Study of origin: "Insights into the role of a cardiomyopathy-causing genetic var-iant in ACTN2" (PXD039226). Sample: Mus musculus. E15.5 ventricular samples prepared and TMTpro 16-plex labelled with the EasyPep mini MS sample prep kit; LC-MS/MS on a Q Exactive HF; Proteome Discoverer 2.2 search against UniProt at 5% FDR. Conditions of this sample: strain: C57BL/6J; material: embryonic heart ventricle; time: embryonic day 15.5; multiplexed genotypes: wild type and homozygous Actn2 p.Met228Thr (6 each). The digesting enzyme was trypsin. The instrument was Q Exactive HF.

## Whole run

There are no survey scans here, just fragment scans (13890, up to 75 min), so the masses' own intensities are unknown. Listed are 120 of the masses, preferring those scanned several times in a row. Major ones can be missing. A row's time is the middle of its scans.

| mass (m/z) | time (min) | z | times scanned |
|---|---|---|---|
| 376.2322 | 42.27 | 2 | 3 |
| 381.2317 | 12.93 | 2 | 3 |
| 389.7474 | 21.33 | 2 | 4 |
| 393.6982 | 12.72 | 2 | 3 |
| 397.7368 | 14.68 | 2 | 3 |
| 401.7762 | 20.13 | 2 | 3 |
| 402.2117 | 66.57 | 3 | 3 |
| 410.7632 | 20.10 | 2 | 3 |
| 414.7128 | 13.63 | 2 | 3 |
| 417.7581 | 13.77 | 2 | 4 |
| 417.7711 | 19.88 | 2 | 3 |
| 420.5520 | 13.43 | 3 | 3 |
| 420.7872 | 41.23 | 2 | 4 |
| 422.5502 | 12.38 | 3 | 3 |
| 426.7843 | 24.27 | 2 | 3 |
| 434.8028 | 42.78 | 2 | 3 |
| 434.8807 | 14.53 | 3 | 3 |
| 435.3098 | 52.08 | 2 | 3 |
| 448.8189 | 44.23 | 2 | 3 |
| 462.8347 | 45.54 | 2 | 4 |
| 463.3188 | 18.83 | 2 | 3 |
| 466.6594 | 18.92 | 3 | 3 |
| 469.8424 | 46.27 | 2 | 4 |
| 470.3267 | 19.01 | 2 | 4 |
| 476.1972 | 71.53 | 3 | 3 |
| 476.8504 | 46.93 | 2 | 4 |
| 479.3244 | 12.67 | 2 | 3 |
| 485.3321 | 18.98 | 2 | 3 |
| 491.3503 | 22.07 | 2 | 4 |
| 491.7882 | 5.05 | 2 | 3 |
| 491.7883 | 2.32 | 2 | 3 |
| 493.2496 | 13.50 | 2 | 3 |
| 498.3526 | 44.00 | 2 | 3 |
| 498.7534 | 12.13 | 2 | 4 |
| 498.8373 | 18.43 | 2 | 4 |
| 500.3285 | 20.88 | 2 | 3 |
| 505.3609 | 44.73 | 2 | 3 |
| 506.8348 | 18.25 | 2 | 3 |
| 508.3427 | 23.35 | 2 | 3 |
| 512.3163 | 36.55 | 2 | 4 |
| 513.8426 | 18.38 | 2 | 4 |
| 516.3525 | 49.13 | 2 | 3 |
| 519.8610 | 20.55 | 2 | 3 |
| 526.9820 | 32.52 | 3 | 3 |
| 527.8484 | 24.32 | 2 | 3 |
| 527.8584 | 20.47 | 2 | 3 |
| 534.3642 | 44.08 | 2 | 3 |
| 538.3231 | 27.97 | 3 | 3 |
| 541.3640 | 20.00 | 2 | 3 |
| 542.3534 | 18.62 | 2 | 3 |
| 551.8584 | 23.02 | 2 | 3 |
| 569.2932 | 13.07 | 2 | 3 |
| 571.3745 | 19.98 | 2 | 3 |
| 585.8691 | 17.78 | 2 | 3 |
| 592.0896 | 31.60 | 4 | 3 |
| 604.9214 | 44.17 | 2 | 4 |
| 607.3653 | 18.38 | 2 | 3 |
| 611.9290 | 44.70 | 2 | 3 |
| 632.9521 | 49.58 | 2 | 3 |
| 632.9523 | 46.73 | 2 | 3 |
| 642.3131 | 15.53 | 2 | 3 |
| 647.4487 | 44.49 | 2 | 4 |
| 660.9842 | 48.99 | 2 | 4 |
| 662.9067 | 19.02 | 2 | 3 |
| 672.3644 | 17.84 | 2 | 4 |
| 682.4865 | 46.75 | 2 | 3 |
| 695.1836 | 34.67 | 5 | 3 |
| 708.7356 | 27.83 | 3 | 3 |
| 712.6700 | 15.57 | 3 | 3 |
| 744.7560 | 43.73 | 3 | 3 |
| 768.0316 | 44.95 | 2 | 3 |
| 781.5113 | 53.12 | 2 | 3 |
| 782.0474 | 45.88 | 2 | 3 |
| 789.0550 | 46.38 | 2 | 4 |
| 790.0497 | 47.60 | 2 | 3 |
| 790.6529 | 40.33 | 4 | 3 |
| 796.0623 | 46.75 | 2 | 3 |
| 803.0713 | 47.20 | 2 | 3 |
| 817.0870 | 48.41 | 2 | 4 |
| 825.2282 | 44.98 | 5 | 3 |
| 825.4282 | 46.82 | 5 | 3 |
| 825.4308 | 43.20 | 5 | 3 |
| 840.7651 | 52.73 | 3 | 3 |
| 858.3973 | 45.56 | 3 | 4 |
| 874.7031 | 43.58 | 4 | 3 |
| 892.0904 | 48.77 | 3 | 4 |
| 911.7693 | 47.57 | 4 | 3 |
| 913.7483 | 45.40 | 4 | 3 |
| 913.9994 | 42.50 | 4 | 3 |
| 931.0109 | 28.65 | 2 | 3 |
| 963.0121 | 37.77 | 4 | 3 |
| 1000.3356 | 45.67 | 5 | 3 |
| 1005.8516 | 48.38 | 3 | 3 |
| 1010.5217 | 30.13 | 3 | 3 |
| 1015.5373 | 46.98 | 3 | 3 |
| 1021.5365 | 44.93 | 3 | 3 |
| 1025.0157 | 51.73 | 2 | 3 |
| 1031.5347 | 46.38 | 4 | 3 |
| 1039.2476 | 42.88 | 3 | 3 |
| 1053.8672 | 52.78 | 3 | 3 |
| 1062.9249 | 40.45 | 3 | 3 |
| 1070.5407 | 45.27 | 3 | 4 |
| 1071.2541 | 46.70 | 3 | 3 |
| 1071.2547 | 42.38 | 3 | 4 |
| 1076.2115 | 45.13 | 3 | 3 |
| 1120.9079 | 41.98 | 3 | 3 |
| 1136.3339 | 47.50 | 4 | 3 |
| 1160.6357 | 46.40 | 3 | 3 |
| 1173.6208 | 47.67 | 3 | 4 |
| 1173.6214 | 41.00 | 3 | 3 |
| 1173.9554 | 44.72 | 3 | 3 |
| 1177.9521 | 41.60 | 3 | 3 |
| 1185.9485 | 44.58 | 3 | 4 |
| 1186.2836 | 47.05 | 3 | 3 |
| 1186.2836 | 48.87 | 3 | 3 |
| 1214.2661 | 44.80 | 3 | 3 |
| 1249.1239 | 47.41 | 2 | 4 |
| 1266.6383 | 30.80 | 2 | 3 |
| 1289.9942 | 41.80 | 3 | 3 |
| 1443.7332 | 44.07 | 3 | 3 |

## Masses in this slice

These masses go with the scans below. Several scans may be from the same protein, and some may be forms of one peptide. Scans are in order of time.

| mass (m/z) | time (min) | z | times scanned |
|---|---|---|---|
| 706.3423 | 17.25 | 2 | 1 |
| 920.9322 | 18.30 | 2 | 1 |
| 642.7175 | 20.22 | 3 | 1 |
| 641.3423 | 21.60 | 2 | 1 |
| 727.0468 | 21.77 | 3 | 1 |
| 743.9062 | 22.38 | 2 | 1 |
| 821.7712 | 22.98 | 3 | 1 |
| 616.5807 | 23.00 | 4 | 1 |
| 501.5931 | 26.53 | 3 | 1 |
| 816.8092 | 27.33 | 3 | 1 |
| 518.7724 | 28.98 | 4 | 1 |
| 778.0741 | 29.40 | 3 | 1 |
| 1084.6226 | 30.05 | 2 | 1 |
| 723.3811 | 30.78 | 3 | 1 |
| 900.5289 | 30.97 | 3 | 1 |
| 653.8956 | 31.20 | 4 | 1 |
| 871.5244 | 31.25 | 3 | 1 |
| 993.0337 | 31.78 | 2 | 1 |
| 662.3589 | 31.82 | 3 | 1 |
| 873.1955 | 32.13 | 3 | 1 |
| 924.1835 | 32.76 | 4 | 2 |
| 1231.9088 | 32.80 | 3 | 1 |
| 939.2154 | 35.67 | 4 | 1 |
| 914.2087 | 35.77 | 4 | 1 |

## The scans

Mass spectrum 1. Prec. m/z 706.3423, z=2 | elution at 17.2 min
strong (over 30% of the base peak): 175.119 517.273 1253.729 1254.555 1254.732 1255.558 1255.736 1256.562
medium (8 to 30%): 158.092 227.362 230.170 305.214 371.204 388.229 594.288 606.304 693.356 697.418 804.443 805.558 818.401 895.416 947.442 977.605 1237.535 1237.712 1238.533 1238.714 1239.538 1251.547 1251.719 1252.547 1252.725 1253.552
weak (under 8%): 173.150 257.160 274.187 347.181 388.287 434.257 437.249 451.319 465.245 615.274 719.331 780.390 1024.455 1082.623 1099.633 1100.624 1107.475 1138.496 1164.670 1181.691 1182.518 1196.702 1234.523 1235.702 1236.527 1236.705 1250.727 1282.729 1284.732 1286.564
First choice: (+304.21)-C(+57.02)EVSDENVR
Match confidence: 99%
Peak labels: 158.092 is y1-NH3, 175.119 is y1, 257.160 is y2-NH3, 274.187 is y2, 305.214 is tag ion, 371.204 is y3-NH3, 388.229 is y3, 437.249 is a1, 465.245 is b1, 517.273 is y4, 594.288 is b2, 615.274 is y5-NH3, 693.356 is b3, 719.331 is y6, 780.390 is b4, 818.401 is y7, 895.416 is b5, 947.442 is y8, 1024.455 is b6, 1138.496 is b7

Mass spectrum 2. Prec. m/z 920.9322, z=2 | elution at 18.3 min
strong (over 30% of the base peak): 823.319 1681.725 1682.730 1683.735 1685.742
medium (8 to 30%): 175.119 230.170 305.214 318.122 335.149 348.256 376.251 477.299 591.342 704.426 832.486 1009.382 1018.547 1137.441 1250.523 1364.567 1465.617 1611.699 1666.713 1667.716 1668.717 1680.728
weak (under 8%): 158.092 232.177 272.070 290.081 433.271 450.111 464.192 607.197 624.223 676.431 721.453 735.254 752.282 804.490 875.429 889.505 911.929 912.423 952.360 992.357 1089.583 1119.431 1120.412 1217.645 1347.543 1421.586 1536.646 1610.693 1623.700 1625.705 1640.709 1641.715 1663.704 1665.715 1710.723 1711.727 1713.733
First choice: (+304.21)-ATNLQGEAQC(+57.02)EC(+57.02)R
Match confidence: 99%
Peak labels: 158.092 is y1-NH3, 175.119 is y1, 272.070 is int. C(+57.02)E-H2O, 290.081 is int. C(+57.02)E, 305.214 is tag ion, 318.122 is y2-NH3, 335.149 is y2, 348.256 is a1, 376.251 is b1, 450.111 is int. C(+57.02)EC(+57.02), 464.192 is y3, 477.299 is b2, 591.342 is b3, 607.197 is y4-NH3, 624.223 is y4, 676.431 is a4, 704.426 is b4, 735.254 is y5-NH3, 752.282 is y5, 804.490 is a5, 823.319 is y6, 832.486 is b5, 889.505 is b6, 911.929 is parent-H2O²⁺, 912.423 is parent-NH3²⁺, 952.360 is y7, 992.357 is y8-NH3, 1009.382 is y8, 1018.547 is b7, 1089.583 is b8, 1119.431 is y9-H2O, 1120.412 is y9-NH3, 1137.441 is y9, 1217.645 is b9, 1250.523 is y10, 1347.543 is y11-NH3, 1364.567 is y11, 1465.617 is y12

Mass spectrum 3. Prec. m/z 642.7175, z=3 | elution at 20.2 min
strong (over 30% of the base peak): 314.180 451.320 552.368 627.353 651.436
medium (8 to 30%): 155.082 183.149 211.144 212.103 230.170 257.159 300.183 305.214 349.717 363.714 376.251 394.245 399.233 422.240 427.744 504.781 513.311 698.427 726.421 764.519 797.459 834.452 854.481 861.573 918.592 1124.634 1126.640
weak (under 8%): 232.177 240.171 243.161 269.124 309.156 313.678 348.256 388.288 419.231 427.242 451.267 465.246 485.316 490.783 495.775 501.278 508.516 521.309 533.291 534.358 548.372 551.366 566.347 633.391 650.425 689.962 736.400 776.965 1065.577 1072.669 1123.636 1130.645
First choice: (+304.21)-AHNVAGPGGPIVTK(+304.21)
Match confidence: 99%
Peak labels: 155.082 is int. GP, 183.149 is int. PI-CO, 211.144 is int. PI, 212.103 is int. GPG, 257.159 is b2²⁺, 269.124 is int. GPGG, 305.214 is tag ion, 309.156 is int. PGGP, 314.180 is b3²⁺, 348.256 is a1, 363.714 is b4²⁺, 376.251 is b1, 399.233 is b5²⁺, 419.231 is b6-NH3²⁺, 422.240 is int. PGGPI, 427.744 is b6²⁺, 451.320 is y1, 485.316 is a2, 495.775 is b8-H2O²⁺, 504.781 is b8²⁺, 513.311 is b2, 521.309 is int. PGGPIV, 533.291 is b9²⁺, 534.358 is y2-H2O, 552.368 is y2, 627.353 is b3, 651.436 is y3, 698.427 is a4, 726.421 is b4, 764.519 is y4, 797.459 is b5, 854.481 is b6, 861.573 is y5, 918.592 is y6, 1065.577 is b9, 1072.669 is y8

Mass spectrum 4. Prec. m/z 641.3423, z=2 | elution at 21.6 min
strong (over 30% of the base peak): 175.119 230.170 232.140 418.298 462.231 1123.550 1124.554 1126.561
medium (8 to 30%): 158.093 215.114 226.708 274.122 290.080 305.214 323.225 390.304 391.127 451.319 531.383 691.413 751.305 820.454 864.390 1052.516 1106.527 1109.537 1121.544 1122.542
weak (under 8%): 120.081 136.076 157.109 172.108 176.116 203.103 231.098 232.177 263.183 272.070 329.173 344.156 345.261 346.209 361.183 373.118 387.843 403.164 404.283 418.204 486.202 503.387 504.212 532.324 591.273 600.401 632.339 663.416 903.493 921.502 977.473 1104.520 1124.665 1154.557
First choice: (+304.21)-LLC(+57.02)ETEGR
Match confidence: 99%
Peak labels: 157.109 is y1-H2O, 158.093 is y1-NH3, 175.119 is y1, 215.114 is y2-NH3, 232.140 is y2, 305.214 is tag ion, 344.156 is y3-NH3, 361.183 is y3, 373.118 is int. C(+57.02)ET-H2O, 390.304 is a1, 391.127 is int. C(+57.02)ET, 403.164 is int. LC(+57.02)E, 418.298 is b1, 462.231 is y4, 503.387 is a2, 504.212 is int. LC(+57.02)ET, 531.383 is b2, 591.273 is y5, 632.339 is parent-H2O²⁺, 663.416 is a3, 691.413 is b3, 751.305 is y6, 820.454 is b4, 864.390 is y7, 903.493 is b5-H2O, 921.502 is b5

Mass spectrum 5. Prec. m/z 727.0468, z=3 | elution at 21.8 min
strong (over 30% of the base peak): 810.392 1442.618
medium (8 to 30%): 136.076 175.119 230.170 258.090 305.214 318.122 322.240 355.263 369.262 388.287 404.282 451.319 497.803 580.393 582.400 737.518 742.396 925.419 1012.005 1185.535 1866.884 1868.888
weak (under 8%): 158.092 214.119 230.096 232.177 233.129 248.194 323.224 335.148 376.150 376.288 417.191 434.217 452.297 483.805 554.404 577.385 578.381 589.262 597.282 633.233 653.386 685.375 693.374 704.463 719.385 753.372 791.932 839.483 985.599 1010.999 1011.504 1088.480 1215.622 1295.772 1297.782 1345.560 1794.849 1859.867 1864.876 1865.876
First choice: (+304.21)-K(+304.21)PC(+57.02)PYDGGVYVC(+57.02)R
Match confidence: 99%
Peak labels: 136.076 is immonium Y, 158.092 is y1-NH3, 175.119 is y1, 214.119 is int. GGV, 230.096 is int. PC(+57.02)-CO, 258.090 is int. PC(+57.02), 305.214 is tag ion, 318.122 is y2-NH3, 335.148 is y2, 369.262 is b1²⁺, 376.150 is int. PYD, 417.191 is y3-NH3, 434.217 is y3, 497.803 is b3²⁺, 589.262 is int. PYDGGV, 597.282 is y4, 633.233 is int. PC(+57.02)PYD, 685.375 is b6²⁺, 737.518 is b1, 742.396 is b8²⁺, 753.372 is y6, 791.932 is b9²⁺, 810.392 is y7, 925.419 is y8, 1088.480 is y9, 1185.535 is y10, 1345.560 is y11, 1442.618 is y12

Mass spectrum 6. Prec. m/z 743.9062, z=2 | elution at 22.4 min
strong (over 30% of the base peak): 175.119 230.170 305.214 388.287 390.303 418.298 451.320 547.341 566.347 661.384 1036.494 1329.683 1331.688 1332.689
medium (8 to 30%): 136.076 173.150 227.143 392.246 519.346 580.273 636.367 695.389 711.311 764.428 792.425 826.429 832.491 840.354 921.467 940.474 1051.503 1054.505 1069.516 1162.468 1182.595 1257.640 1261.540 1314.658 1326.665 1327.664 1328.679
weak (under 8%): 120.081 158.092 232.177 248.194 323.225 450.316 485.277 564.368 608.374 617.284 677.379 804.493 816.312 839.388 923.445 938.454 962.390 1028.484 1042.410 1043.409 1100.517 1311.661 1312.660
First choice: (+304.21)-IENMEDK(+304.21)
Match confidence: 99%
Peak labels: 305.214 is tag ion, 390.303 is a1, 418.298 is b1, 451.320 is y1, 519.346 is a2, 547.341 is b2, 566.347 is y2, 661.384 is b3, 677.379 is y3-H2O, 695.389 is y3, 764.428 is a4, 792.425 is b4, 826.429 is y4, 921.467 is b5, 923.445 is y5-NH3, 940.474 is y5, 1036.494 is b6, 1051.503 is y6-H2O, 1069.516 is y6
Likely interfering peptide: (+304.21)-SPFPVHVAEAC(+57.02)NPNAC(+57.02)R, charge 3, m/z 744.03; its peaks: 175.119 is y1, 617.284 is y5, 636.367 is b3, 832.491 is b5, 962.390 is y8, 1162.468 is y10, 1261.540 is y11

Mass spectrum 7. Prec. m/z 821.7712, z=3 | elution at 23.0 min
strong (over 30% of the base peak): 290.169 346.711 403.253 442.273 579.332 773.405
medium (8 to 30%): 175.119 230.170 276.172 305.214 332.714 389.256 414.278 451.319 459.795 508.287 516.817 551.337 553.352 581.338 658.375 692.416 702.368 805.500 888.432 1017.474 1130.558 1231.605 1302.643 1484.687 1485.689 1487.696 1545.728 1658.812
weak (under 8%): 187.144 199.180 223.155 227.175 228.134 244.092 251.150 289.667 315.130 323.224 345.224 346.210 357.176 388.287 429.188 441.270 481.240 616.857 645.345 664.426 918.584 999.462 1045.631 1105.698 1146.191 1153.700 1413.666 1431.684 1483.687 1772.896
First choice: (+304.21)-HHLIINEATLEDAGHYAVR
Match confidence: 99%
Peak labels: 175.119 is y1, 199.180 is int. LI-CO, 223.155 is int. HL-CO, 227.175 is int. LI, 228.134 is int. IN, 244.092 is int. NE, 251.150 is int. HL, 290.169 is b2²⁺, 305.214 is tag ion, 315.130 is int. NEA, 345.224 is y3, 346.711 is b3²⁺, 357.176 is int. INE, 403.253 is b4²⁺, 414.278 is a1, 429.188 is int. AGHY, 442.273 is b1, 459.795 is b5²⁺, 508.287 is y4, 516.817 is b6²⁺, 551.337 is a2, 579.332 is b2, 581.338 is b7²⁺, 616.857 is b8²⁺, 645.345 is y5, 658.375 is b9-H2O²⁺, 664.426 is a3, 692.416 is b3, 702.368 is y6, 773.405 is y7, 805.500 is b4, 888.432 is y8, 918.584 is b5, 999.462 is y9-H2O, 1017.474 is y9, 1130.558 is y10, 1231.605 is y11, 1302.643 is y12, 1413.666 is y13-H2O, 1431.684 is y13, 1545.728 is y14, 1658.812 is y15

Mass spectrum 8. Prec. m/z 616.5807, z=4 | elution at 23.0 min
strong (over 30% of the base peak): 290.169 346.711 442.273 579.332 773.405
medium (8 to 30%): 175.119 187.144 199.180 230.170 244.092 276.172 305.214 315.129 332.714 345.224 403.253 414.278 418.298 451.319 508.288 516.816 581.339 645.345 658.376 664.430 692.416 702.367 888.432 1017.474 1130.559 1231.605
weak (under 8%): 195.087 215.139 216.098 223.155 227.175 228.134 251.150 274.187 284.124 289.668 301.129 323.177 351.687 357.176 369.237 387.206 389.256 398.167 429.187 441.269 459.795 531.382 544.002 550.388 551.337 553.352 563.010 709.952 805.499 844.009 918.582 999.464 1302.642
Same neutral mass as scan 7, in a different charge state and at about the same time. The peaks in common include scan 7's y5, y6, y7, y8, y9, y10, y11 and y12.
First choice: (+304.21)-HHLIINEATLEDAGHYAVR
Match confidence: 99%
Peak labels: 175.119 is y1, 187.144 is int. TL-CO, 195.087 is int. GH, 199.180 is int. LI-CO, 215.139 is int. TL, 216.098 is int. NE-CO, 223.155 is int. HL-CO, 227.175 is int. LI, 228.134 is int. IN, 244.092 is int. NE, 251.150 is int. HL, 274.187 is y2, 290.169 is b2²⁺, 301.129 is int. HY, 305.214 is tag ion, 315.129 is int. NEA, 323.177 is y5²⁺, 345.224 is y3, 346.711 is b3²⁺, 351.687 is y6²⁺, 357.176 is int. INE, 387.206 is y7²⁺, 403.253 is b4²⁺, 414.278 is a1, 429.187 is int. AGHY, 442.273 is b1, 459.795 is b5²⁺, 508.288 is y4, 516.816 is b6²⁺, 551.337 is a2, 579.332 is b2, 581.339 is b7²⁺, 645.345 is y5, 658.376 is b9-H2O²⁺, 692.416 is b3, 702.367 is y6, 773.405 is y7, 805.499 is b4, 888.432 is y8, 918.582 is b5, 999.464 is y9-H2O, 1017.474 is y9, 1130.559 is y10, 1231.605 is y11, 1302.642 is y12

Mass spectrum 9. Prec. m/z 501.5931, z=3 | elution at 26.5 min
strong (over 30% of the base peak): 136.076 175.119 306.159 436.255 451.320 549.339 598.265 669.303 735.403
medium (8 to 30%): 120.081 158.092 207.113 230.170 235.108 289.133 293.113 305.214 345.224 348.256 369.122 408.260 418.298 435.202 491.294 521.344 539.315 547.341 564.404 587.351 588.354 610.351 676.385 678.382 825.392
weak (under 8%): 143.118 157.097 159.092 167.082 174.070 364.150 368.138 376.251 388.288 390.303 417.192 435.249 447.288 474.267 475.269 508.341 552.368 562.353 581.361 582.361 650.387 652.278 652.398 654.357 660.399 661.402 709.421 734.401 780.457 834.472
First choice: (+304.21)-MIEGVAYEMR
Match confidence: 99%
Peak labels: 136.076 is immonium Y, 157.097 is int. GV, 158.092 is y1-NH3, 175.119 is y1, 207.113 is int. AY-CO, 235.108 is int. AY, 289.133 is y2-NH3, 293.113 is int. YE, 305.214 is tag ion, 306.159 is y2, 364.150 is int. AYE, 408.260 is a1, 417.192 is y3-H2O, 435.202 is y3, 436.255 is b1, 521.344 is a2, 549.339 is b2, 598.265 is y4, 650.387 is a3, 652.278 is y5-NH3, 669.303 is y5, 678.382 is b3, 735.403 is b4, 825.392 is y7, 834.472 is b5

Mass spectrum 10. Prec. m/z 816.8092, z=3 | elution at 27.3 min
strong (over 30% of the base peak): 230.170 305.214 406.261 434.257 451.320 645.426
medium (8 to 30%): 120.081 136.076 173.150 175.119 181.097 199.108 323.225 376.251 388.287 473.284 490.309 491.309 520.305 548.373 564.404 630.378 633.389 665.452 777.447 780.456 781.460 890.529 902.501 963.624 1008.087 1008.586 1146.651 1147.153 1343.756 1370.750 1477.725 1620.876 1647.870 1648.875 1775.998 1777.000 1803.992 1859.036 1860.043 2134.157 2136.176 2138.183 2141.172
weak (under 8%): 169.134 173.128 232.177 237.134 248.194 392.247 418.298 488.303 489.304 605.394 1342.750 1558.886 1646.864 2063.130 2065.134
First choice: (+304.21)-EPVFIPRPGITYEPPK(+304.21)
Match confidence: 90%
Peak labels: 120.081 is immonium F, 136.076 is immonium Y, 305.214 is tag ion, 406.261 is a1, 434.257 is b1, 451.320 is y1, 548.373 is y2, 630.378 is b3, 645.426 is y3, 777.447 is b4, 890.529 is b5, 902.501 is b13²⁺, 1008.087 is y15²⁺, 1008.586 is y15²⁺ 13C, 1558.886 is y11, 1775.998 is a13, 1777.000 is a13 13C, 1803.992 is b13

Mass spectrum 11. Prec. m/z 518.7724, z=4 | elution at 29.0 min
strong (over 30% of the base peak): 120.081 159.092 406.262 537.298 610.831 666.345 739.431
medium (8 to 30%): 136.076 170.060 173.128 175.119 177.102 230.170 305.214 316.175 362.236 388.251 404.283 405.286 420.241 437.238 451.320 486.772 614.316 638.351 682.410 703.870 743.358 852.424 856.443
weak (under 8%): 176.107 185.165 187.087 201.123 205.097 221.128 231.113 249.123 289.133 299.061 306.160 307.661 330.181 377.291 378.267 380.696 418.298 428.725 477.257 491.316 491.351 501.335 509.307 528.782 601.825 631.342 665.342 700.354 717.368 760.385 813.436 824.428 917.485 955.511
First choice: (+304.21)-TMEWFTVLEHYRR
Match confidence: 99%
Peak labels: 120.081 is immonium F, 136.076 is immonium Y, 159.092 is immonium W, 173.128 is int. TV-CO, 175.119 is y1, 201.123 is int. TV, 221.128 is int. FT-CO, 231.113 is int. FT-H2O, 249.123 is int. FT, 305.214 is tag ion, 307.661 is y4-NH3²⁺, 316.175 is y4²⁺, 378.267 is a1, 380.696 is y5²⁺, 406.262 is b1, 428.725 is y6-NH3²⁺, 437.238 is y6²⁺, 477.257 is y3-NH3, 486.772 is y7²⁺, 509.307 is a2, 528.782 is y8-NH3²⁺, 537.298 is b2, 601.825 is y9-H2O²⁺, 610.831 is y9²⁺, 614.316 is y4-NH3, 631.342 is y4, 638.351 is a3, 666.345 is b3, 703.870 is y10²⁺, 743.358 is y5-NH3, 760.385 is y5, 824.428 is a4, 852.424 is b4, 856.443 is y6-NH3, 955.511 is y7-NH3

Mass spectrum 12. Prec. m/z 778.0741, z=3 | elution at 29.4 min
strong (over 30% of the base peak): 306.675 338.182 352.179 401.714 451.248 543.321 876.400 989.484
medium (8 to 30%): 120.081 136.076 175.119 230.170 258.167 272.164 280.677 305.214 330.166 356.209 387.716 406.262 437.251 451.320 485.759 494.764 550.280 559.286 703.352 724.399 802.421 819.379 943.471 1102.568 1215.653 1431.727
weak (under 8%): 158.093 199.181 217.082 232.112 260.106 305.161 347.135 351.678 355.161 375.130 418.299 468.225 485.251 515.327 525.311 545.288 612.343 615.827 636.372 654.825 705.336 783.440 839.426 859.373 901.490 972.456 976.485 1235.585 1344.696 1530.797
First choice: (+304.21)-THC(+57.02)VVSELIIGNGYYFR
Match confidence: 99%
Peak labels: 120.081 is immonium F, 136.076 is immonium Y, 158.093 is y1-NH3, 175.119 is y1, 217.082 is int. SE, 232.112 is int. C(+57.02)V-CO, 260.106 is int. C(+57.02)V, 272.164 is b2²⁺, 305.161 is y2-NH3, 305.214 is tag ion, 330.166 is int. SEL, 352.179 is b3²⁺, 401.714 is b4²⁺, 406.262 is b1, 451.248 is b5²⁺, 468.225 is y3-NH3, 485.251 is y3, 485.759 is b6-H2O²⁺, 494.764 is b6²⁺, 515.327 is a2, 525.311 is b2-H2O, 543.321 is b2, 550.280 is b7-H2O²⁺, 559.286 is b7²⁺, 615.827 is b8²⁺, 703.352 is b3, 705.336 is y5, 802.421 is b4, 819.379 is y6, 859.373 is y7-NH3, 876.400 is y7, 901.490 is b5, 972.456 is y8-NH3, 989.484 is y8, 1102.568 is y9, 1215.653 is y10, 1344.696 is y11, 1431.727 is y12, 1530.797 is y13

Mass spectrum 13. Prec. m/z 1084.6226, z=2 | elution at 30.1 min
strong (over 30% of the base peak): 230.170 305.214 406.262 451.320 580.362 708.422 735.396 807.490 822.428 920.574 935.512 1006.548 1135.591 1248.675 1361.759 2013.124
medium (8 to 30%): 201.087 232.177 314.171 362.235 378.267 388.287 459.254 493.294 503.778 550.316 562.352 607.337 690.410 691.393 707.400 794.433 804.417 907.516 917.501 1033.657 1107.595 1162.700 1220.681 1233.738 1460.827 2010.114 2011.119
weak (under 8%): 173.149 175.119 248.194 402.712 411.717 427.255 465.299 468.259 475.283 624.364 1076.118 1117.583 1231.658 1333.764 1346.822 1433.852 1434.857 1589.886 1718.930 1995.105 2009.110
First choice: (+304.21)-TSGGQSLAELIVQEK(+304.21)
Match confidence: 99%
Peak labels: 201.087 is int. AE, 305.214 is tag ion, 314.171 is int. LAE, 378.267 is a1, 406.262 is b1, 427.255 is int. LAEL, 451.320 is y1, 465.299 is a2, 475.283 is b2-H2O, 493.294 is b2, 550.316 is b3, 562.352 is y2-H2O, 580.362 is y2, 607.337 is b4, 690.410 is y3-H2O, 691.393 is y3-NH3, 707.400 is a5, 708.422 is y3, 735.396 is b5, 794.433 is a6, 804.417 is b6-H2O, 807.490 is y4, 822.428 is b6, 907.516 is a7, 917.501 is b7-H2O, 920.574 is y5, 935.512 is b7, 1006.548 is b8, 1033.657 is y6, 1076.118 is parent-NH3²⁺, 1107.595 is a9, 1117.583 is b9-H2O, 1135.591 is b9, 1162.700 is y7, 1220.681 is a10, 1231.658 is b10-NH3, 1233.738 is y8, 1248.675 is b10, 1333.764 is a11, 1346.822 is y9, 1361.759 is b11, 1433.852 is y10, 1434.857 is y10 13C, 1460.827 is b12

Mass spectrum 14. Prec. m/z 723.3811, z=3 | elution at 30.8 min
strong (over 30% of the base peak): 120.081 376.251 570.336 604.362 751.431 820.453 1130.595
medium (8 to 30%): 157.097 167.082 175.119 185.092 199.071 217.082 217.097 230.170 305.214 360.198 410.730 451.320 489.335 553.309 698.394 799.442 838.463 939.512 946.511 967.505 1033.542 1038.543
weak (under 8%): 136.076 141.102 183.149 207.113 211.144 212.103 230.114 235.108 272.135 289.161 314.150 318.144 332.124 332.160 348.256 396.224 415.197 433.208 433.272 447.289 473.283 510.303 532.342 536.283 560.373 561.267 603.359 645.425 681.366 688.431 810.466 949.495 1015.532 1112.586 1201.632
First choice: (+304.21)-ALDFSEAPSFTQPLANR
Match confidence: 99%
Peak labels: 120.081 is immonium F, 157.097 is int. PS-CO, 167.082 is int. PS-H2O, 175.119 is y1, 183.149 is int. PL-CO, 185.092 is int. PS, 199.071 is int. SE-H2O, 207.113 is int. FS-CO, 211.144 is int. PL, 212.103 is int. TQ-H2O, 217.082 is int. SE, 217.097 is int. FS-H2O, 230.114 is int. TQ, 235.108 is int. FS, 272.135 is y2-NH3, 289.161 is y2, 305.214 is tag ion, 314.150 is int. PSF-H2O, 332.160 is int. PSF, 348.256 is a1, 360.198 is y3, 376.251 is b1, 396.224 is int. PLAN, 433.208 is int. PSFT, 473.283 is y4, 489.335 is b2, 553.309 is y5-NH3, 561.267 is int. PSFTQ, 570.336 is y5, 604.362 is b3, 681.366 is y6-NH3, 698.394 is y6, 751.431 is b4, 799.442 is y7, 810.466 is a5, 820.453 is b5-H2O, 838.463 is b5, 939.512 is a6, 946.511 is y8, 949.495 is b6-H2O, 967.505 is b6, 1015.532 is y9-H2O, 1033.542 is y9, 1038.543 is b7, 1112.586 is y10-H2O, 1130.595 is y10, 1201.632 is y11

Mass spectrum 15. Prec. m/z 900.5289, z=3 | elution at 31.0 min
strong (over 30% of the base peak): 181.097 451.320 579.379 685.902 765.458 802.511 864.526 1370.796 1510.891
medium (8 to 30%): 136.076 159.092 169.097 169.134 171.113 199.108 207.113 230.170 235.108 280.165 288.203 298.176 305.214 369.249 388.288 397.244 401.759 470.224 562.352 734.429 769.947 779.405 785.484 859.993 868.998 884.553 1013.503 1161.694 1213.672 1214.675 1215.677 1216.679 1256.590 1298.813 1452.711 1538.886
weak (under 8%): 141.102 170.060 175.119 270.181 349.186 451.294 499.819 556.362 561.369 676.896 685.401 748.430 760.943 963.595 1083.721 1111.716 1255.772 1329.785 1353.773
First choice: (+304.21)-LRLDVPISGDPAPTVVWQK(+304.21)
Match confidence: 99%
Peak labels: 141.102 is int. PA-CO, 159.092 is immonium W, 169.097 is int. PA, 171.113 is int. PT-CO, 181.097 is int. PT-H2O, 199.108 is int. PT, 280.165 is int. PIS-H2O, 298.176 is int. PIS, 305.214 is tag ion, 397.244 is int. VPIS, 401.759 is b4²⁺, 451.294 is b5²⁺, 451.320 is y1, 470.224 is int. PISGD, 499.819 is b6²⁺, 556.362 is b7²⁺, 561.369 is y2-H2O, 562.352 is y2-NH3, 579.379 is y2, 676.896 is b10-H2O²⁺, 685.902 is b10²⁺, 734.429 is b11²⁺, 748.430 is y3-NH3, 760.943 is b12-H2O²⁺, 765.458 is y3, 769.947 is b12²⁺, 785.484 is b4-NH3, 802.511 is b4, 859.993 is b14-H2O²⁺, 864.526 is y4, 868.998 is b14²⁺, 884.553 is b5-NH3, 963.595 is y5, 1083.721 is a7, 1111.716 is b7, 1161.694 is y7, 1255.772 is b9, 1329.785 is y9, 1353.773 is b10-NH3, 1370.796 is b10, 1510.891 is a12, 1538.886 is b12

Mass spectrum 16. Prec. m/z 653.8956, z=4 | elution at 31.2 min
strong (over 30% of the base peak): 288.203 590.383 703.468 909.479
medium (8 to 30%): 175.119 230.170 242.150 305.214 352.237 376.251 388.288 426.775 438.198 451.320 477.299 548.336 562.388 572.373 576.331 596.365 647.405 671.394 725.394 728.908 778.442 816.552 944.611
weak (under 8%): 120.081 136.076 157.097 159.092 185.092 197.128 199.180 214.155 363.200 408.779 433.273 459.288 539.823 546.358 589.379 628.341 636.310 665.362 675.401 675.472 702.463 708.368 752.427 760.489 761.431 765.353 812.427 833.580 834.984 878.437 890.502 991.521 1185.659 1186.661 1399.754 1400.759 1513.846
First choice: (+304.21)-ATLILQIVDK(+304.21)PSPPQDIR
Match confidence: 99%
Peak labels: 157.097 is int. PS-CO, 175.119 is y1, 185.092 is int. PS, 214.155 is int. LQ-CO, 242.150 is int. LQ, 288.203 is y2, 305.214 is tag ion, 363.200 is y6²⁺, 376.251 is b1, 438.198 is int. PPQD, 459.288 is b2-H2O, 477.299 is b2, 548.336 is int. DK(+304.21), 562.388 is a3, 572.373 is b3-H2O, 590.383 is b3, 628.341 is y5, 647.405 is int. VDK(+304.21), 671.394 is y9²⁺, 675.472 is a4, 703.468 is b4, 708.368 is y6-NH3, 725.394 is y6, 728.908 is y10²⁺, 760.489 is int. IVDK(+304.21), 778.442 is y11²⁺, 812.427 is y7, 816.552 is b5, 834.984 is y12²⁺, 890.502 is y13-NH3²⁺, 909.479 is y8, 944.611 is b6

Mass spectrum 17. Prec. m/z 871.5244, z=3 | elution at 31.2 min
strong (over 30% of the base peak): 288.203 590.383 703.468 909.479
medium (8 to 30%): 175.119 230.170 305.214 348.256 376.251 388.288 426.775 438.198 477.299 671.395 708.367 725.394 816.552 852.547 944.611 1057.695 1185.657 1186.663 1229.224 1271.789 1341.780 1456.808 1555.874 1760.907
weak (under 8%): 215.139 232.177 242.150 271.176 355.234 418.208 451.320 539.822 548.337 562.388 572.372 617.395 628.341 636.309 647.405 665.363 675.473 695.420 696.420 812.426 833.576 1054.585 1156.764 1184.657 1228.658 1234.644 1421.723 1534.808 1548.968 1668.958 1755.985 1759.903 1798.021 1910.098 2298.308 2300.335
Same neutral mass as scan 16, in a different charge state and at about the same time. The peaks in common include that scan's b6, y1, y2, y5, y6, y7, y8 and y9²⁺.
First choice: (+304.21)-ATLILQIVDK(+304.21)PSPPQDIR
Match confidence: 99%
Peak labels: 175.119 is y1, 215.139 is int. TL, 242.150 is int. LQ, 271.176 is y2-NH3, 288.203 is y2, 305.214 is tag ion, 348.256 is a1, 355.234 is int. ILQ, 376.251 is b1, 438.198 is int. PPQD, 477.299 is b2, 548.337 is int. DK(+304.21), 562.388 is a3, 572.372 is b3-H2O, 590.383 is b3, 617.395 is int. K(+304.21)PS, 628.341 is y5, 647.405 is int. VDK(+304.21), 671.395 is y9²⁺, 675.473 is a4, 703.468 is b4, 708.367 is y6-NH3, 725.394 is y6, 812.426 is y7, 816.552 is b5, 852.547 is b10²⁺, 909.479 is y8, 944.611 is b6, 1057.695 is b7, 1156.764 is b8, 1271.789 is b9, 1341.780 is y9, 1456.808 is y10, 1555.874 is y11, 1668.958 is y12, 1910.098 is y14

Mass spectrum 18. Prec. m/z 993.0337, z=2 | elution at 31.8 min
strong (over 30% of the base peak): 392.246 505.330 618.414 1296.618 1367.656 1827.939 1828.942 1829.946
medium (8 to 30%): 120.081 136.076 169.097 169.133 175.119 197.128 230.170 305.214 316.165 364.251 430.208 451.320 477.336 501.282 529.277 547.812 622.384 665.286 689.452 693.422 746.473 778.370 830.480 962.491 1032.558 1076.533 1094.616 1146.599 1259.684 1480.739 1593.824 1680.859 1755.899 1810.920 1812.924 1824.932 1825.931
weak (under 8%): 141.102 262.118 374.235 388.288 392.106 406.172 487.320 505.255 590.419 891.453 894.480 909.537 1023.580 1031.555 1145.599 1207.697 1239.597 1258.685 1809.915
First choice: (+304.21)-SIIAGYNAILC(+57.02)C(+57.02)AVR
Match confidence: 99%
Peak labels: 136.076 is immonium Y, 175.119 is y1, 305.214 is tag ion, 364.251 is a1, 392.106 is int. C(+57.02)C(+57.02)A, 392.246 is b1, 406.172 is int. AGYN, 477.336 is a2, 487.320 is b2-H2O, 505.255 is y4, 505.330 is b2, 590.419 is a3, 618.414 is b3, 665.286 is y5, 689.452 is b4, 746.473 is b5, 778.370 is y6, 891.453 is y7, 909.537 is b6, 962.491 is y8, 1023.580 is b7, 1076.533 is y9, 1094.616 is b8, 1207.697 is b9, 1239.597 is y10, 1296.618 is y11, 1367.656 is y12, 1480.739 is y13, 1593.824 is y14

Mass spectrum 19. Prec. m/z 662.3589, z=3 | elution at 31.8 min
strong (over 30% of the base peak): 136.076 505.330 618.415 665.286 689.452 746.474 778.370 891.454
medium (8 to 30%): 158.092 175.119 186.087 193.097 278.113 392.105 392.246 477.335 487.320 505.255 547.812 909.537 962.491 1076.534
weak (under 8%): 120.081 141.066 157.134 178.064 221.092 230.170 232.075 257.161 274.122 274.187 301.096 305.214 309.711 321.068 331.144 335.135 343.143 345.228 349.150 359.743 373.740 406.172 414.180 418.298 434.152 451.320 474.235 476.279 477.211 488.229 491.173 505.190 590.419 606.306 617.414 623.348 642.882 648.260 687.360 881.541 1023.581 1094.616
The same neutral mass as scan 18, in a different charge state and at about the same time. The peaks in common include that scan's b8, y1, y4, y5, y6, y7, y8 and y9.
First choice: (+304.21)-SIIAGYNAILC(+57.02)C(+57.02)AVR
Match confidence: 99%
Peak labels: 136.076 is immonium Y, 158.092 is y1-NH3, 175.119 is y1, 186.087 is int. NA, 193.097 is int. GY-CO, 221.092 is int. GY, 232.075 is int. C(+57.02)A, 257.161 is y2-NH3, 274.122 is int. LC(+57.02), 274.187 is y2, 278.113 is int. YN, 305.214 is tag ion, 321.068 is int. C(+57.02)C(+57.02), 331.144 is int. C(+57.02)AV, 335.135 is int. GYN, 345.228 is y3, 349.150 is int. YNA, 392.105 is int. C(+57.02)C(+57.02)A, 392.246 is b1, 406.172 is int. AGYN, 434.152 is int. LC(+57.02)C(+57.02), 477.335 is a2, 487.320 is b2-H2O, 488.229 is y4-NH3, 491.173 is int. C(+57.02)C(+57.02)AV, 505.190 is int. LC(+57.02)C(+57.02)A, 505.255 is y4, 505.330 is b2, 590.419 is a3, 618.415 is b3, 648.260 is y5-NH3, 665.286 is y5, 689.452 is b4, 746.474 is b5, 778.370 is y6, 881.541 is a6, 891.454 is y7, 909.537 is b6, 962.491 is y8, 1023.581 is b7, 1076.534 is y9, 1094.616 is b8

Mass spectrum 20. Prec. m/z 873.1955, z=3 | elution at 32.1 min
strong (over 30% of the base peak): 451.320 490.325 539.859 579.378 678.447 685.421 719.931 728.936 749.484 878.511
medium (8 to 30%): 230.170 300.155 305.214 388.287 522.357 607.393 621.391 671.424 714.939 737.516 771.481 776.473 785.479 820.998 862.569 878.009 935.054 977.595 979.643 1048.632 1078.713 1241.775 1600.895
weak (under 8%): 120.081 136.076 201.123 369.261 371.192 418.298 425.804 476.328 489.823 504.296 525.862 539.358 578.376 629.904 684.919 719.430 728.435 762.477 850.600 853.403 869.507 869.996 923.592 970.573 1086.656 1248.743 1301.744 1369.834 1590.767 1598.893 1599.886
First choice: (+304.21)-K(+304.21)LEVYQSIADLAVGAK(+304.21)
Match confidence: 99%
Peak labels: 136.076 is immonium Y, 201.123 is int. SI, 300.155 is int. IAD, 305.214 is tag ion, 369.261 is b1²⁺, 371.192 is int. ADLA, 425.804 is b2²⁺, 451.320 is y1, 490.325 is b3²⁺, 522.357 is y2, 539.859 is b4²⁺, 579.378 is y3, 621.391 is b5²⁺, 678.447 is y4, 685.421 is b6²⁺, 719.931 is b7-H2O²⁺, 728.936 is b7²⁺, 737.516 is b1, 749.484 is y5, 776.473 is b8-H2O²⁺, 785.479 is b8²⁺, 820.998 is b9²⁺, 850.600 is b2, 862.569 is y6, 869.507 is b10-H2O²⁺, 869.996 is b10-NH3²⁺, 878.511 is b10²⁺, 935.054 is b11²⁺, 970.573 is b12²⁺, 977.595 is y7, 979.643 is b3, 1048.632 is y8, 1078.713 is b4, 1241.775 is b5, 1248.743 is y10, 1369.834 is b6

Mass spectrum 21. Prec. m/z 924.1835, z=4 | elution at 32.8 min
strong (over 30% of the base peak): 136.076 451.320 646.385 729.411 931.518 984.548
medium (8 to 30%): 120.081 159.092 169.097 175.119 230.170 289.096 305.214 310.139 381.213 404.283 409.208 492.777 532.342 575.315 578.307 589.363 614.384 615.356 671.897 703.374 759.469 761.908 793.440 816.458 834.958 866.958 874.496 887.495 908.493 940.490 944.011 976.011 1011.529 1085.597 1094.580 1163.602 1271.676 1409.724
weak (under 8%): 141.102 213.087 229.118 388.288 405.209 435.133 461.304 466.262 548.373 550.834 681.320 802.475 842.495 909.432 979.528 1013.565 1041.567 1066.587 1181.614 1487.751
First choice: (+304.21)-VGAGGLDGYSVEYC(+57.02)QEGC(+57.02)SEWTPALQGLTER
Match confidence: 99%
Peak labels: 136.076 is immonium Y, 141.102 is int. PA-CO, 159.092 is immonium W, 169.097 is int. PA, 175.119 is y1, 229.118 is int. LD, 289.096 is int. C(+57.02)Q, 305.214 is tag ion, 404.283 is b1, 405.209 is y3, 461.304 is b2, 492.777 is y9²⁺, 532.342 is b3, 575.315 is y5, 589.363 is b4, 646.385 is b5, 703.374 is y6, 759.469 is b6, 816.458 is y7, 874.496 is b7, 887.495 is y8, 931.518 is b8, 984.548 is y9, 1066.587 is a9, 1085.597 is y10, 1094.580 is b9, 1163.602 is b10-H2O, 1181.614 is b10, 1271.676 is y11, 1409.724 is b12, 1487.751 is y13

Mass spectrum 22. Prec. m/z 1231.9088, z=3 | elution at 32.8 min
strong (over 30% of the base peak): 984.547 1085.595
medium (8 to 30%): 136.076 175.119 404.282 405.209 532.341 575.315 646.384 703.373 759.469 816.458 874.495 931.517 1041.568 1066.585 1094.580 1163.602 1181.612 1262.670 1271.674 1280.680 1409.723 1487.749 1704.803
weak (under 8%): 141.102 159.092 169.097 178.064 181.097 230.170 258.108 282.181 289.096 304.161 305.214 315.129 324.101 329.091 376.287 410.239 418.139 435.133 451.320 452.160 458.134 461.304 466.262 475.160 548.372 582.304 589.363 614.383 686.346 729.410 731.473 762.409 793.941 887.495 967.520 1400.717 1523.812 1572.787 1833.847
Same neutral mass as scan 21, at another charge and at about the same time. Shared peaks include that scan's y5, y6, y7, y8, y9, y10, y11 and y13.
First choice: (+304.21)-VGAGGLDGYSVEYC(+57.02)QEGC(+57.02)SEWTPALQGLTER
Match confidence: 99%
Peak labels: 136.076 is immonium Y, 141.102 is int. PA-CO, 159.092 is immonium W, 169.097 is int. PA, 175.119 is y1, 258.108 is int. QE, 282.181 is int. PAL, 289.096 is int. C(+57.02)Q, 304.161 is y2, 305.214 is tag ion, 315.129 is int. QEG, 324.101 is int. YC(+57.02), 376.287 is a1, 404.282 is b1, 405.209 is y3, 410.239 is int. PALQ, 418.139 is int. C(+57.02)QE, 452.160 is int. YC(+57.02)Q, 461.304 is b2, 475.160 is int. C(+57.02)QEG, 532.341 is b3, 575.315 is y5, 589.363 is b4, 646.384 is b5, 686.346 is y6-NH3, 703.373 is y6, 731.473 is a6, 759.469 is b6, 816.458 is y7, 874.495 is b7, 887.495 is y8, 931.517 is b8, 967.520 is y9-NH3, 984.547 is y9, 1066.585 is a9, 1085.595 is y10, 1094.580 is b9, 1163.602 is b10-H2O, 1181.612 is b10, 1262.670 is b11-H2O, 1271.674 is y11, 1280.680 is b11, 1400.717 is y12, 1409.723 is b12, 1487.749 is y13, 1572.787 is b13, 1704.803 is y15, 1833.847 is y16

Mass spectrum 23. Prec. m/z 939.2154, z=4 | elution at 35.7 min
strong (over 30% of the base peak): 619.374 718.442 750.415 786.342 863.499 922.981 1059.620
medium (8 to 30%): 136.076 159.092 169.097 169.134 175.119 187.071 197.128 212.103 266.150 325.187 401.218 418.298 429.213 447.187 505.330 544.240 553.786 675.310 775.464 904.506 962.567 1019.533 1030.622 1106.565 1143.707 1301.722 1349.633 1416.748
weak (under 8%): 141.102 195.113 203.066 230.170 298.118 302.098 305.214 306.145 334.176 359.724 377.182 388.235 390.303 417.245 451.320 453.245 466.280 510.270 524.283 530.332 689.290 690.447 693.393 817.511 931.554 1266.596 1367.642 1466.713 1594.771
First choice: (+304.21)-ISNVGEDSC(+57.02)TVQWEPPAYDGGQPVLGYILER
Match confidence: 99%
Peak labels: 136.076 is immonium Y, 141.102 is int. PA-CO, 159.092 is immonium W, 169.097 is int. PA, 169.134 is int. PV-CO, 175.119 is y1, 187.071 is int. GE, 195.113 is int. PP, 197.128 is int. PV, 203.066 is int. DS, 266.150 is int. PPA, 302.098 is int. GED, 305.214 is tag ion, 325.187 is int. QPV, 334.176 is int. LGY, 390.303 is a1, 417.245 is y3, 418.298 is b1, 429.213 is int. PPAY, 447.187 is int. PAYD, 505.330 is b2, 530.332 is y4, 544.240 is int. PPAYD, 619.374 is b3, 690.447 is a4, 693.393 is y5, 718.442 is b4, 750.415 is y6, 775.464 is b5, 863.499 is y7, 904.506 is b6, 922.981 is y17²⁺, 962.567 is y8, 1019.533 is b7, 1059.620 is y9, 1106.565 is b8, 1266.596 is b9, 1301.722 is y12, 1349.633 is b10-H2O, 1367.642 is b10, 1416.748 is y13, 1466.713 is b11, 1594.771 is b12

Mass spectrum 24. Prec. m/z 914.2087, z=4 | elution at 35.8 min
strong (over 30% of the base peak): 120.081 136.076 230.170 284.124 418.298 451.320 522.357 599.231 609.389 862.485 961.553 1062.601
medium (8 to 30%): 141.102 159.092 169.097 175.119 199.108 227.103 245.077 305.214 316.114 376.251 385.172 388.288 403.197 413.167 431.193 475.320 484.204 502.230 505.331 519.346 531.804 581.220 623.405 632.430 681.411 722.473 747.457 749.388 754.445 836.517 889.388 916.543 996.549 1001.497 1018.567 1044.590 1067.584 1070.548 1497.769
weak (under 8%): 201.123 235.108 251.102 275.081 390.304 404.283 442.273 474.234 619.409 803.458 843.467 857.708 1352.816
First choice: (+304.21)-LTIDDVTPADEADYSFVPEGFAC(+57.02)NLSAK(+304.21)
Match confidence: 99%
Peak labels: 120.081 is immonium F, 136.076 is immonium Y, 141.102 is int. PA-CO, 169.097 is int. PA, 199.108 is int. TP, 201.123 is int. VT, 227.103 is int. PE, 235.108 is int. SF, 245.077 is int. DE, 251.102 is int. YS, 275.081 is int. C(+57.02)N, 284.124 is int. PAD, 305.214 is tag ion, 316.114 is int. ADE, 385.172 is int. TPAD, 390.304 is a1, 413.167 is int. PADE, 418.298 is b1, 431.193 is int. PEGF, 451.320 is y1, 484.204 is int. PADEA, 502.230 is int. PEGFA, 505.331 is y2-NH3, 519.346 is b2, 522.357 is y2, 599.231 is int. PADEAD, 609.389 is y3, 632.430 is b3, 722.473 is y4, 747.457 is b4, 749.388 is y11²⁺, 836.517 is y5, 862.485 is b5, 961.553 is b6, 996.549 is y6, 1044.590 is b7-H2O, 1062.601 is b7, 1067.584 is y7, 1497.769 is y11

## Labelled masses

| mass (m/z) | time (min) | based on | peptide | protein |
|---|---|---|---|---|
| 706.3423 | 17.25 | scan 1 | (+304.21)-C(+57.02)EVSDENVR | Mybpc3 |
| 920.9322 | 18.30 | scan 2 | (+304.21)-ATNLQGEAQC(+57.02)EC(+57.02)R | Mybpc3 |
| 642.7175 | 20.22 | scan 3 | (+304.21)-AHNVAGPGGPIVTK(+304.21) | Mybpc3 |
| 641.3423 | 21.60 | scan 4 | (+304.21)-LLC(+57.02)ETEGR | Mybpc3 |
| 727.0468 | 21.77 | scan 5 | (+304.21)-K(+304.21)PC(+57.02)PYDGGVYVC(+57.02)R | Mybpc3 |
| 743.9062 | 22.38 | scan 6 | (+304.21)-IENMEDK(+304.21) | Mybpc3 |
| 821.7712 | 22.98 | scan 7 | (+304.21)-HHLIINEATLEDAGHYAVR | Mybpc3 |
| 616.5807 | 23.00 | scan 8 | (+304.21)-HHLIINEATLEDAGHYAVR | Mybpc3 |
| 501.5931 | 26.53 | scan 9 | (+304.21)-MIEGVAYEMR | Mybpc3 |
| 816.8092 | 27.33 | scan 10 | (+304.21)-EPVFIPRPGITYEPPK(+304.21) | Mybpc3 |
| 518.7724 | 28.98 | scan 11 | (+304.21)-TMEWFTVLEHYRR | Mybpc3 |
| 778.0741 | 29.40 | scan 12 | (+304.21)-THC(+57.02)VVSELIIGNGYYFR | Mybpc3 |
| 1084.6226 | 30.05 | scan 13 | (+304.21)-TSGGQSLAELIVQEK(+304.21) | Mybpc3 |
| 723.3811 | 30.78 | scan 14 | (+304.21)-ALDFSEAPSFTQPLANR | Mybpc3 |
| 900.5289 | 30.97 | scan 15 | (+304.21)-LRLDVPISGDPAPTVVWQK(+304.21) | Mybpc3 |
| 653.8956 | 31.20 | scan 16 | (+304.21)-ATLILQIVDK(+304.21)PSPPQDIR | Mybpc3 |
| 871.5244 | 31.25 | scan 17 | (+304.21)-ATLILQIVDK(+304.21)PSPPQDIR | Mybpc3 |
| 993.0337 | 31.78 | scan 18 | (+304.21)-SIIAGYNAILC(+57.02)C(+57.02)AVR | Mybpc3 |
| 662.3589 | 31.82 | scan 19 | (+304.21)-SIIAGYNAILC(+57.02)C(+57.02)AVR | Mybpc3 |
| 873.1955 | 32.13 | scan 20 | (+304.21)-K(+304.21)LEVYQSIADLAVGAK(+304.21) | Mybpc3 |
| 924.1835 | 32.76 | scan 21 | (+304.21)-VGAGGLDGYSVEYC(+57.02)QEGC(+57.02)SEWTPALQGLTER | Mybpc3 |
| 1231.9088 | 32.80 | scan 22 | (+304.21)-VGAGGLDGYSVEYC(+57.02)QEGC(+57.02)SEWTPALQGLTER | Mybpc3 |
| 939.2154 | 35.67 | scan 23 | (+304.21)-ISNVGEDSC(+57.02)TVQWEPPAYDGGQPVLGYILER | Mybpc3 |
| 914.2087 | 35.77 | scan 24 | (+304.21)-LTIDDVTPADEADYSFVPEGFAC(+57.02)NLSAK(+304.21) | Mybpc3 |

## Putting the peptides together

- Scans 1, 2, 3, 4, 5, 6, 7, 8, 9, 10, 11, 12, 13, 14, 15, 16, 17, 18, 19, 20, 21, 22, 23 and 24: 20 peptides of Myosin-binding protein C, cardiac-type (Mybpc3, O70468). These scans cover residues 506-555, 562-570, 597-624, 663-681, 713-720, 776-806, 832-841, 892-922, 942-955, 1045-1069, 1105-1134, 1152-1167, 1170-1201 and 1238-1263 of its 1270 residues.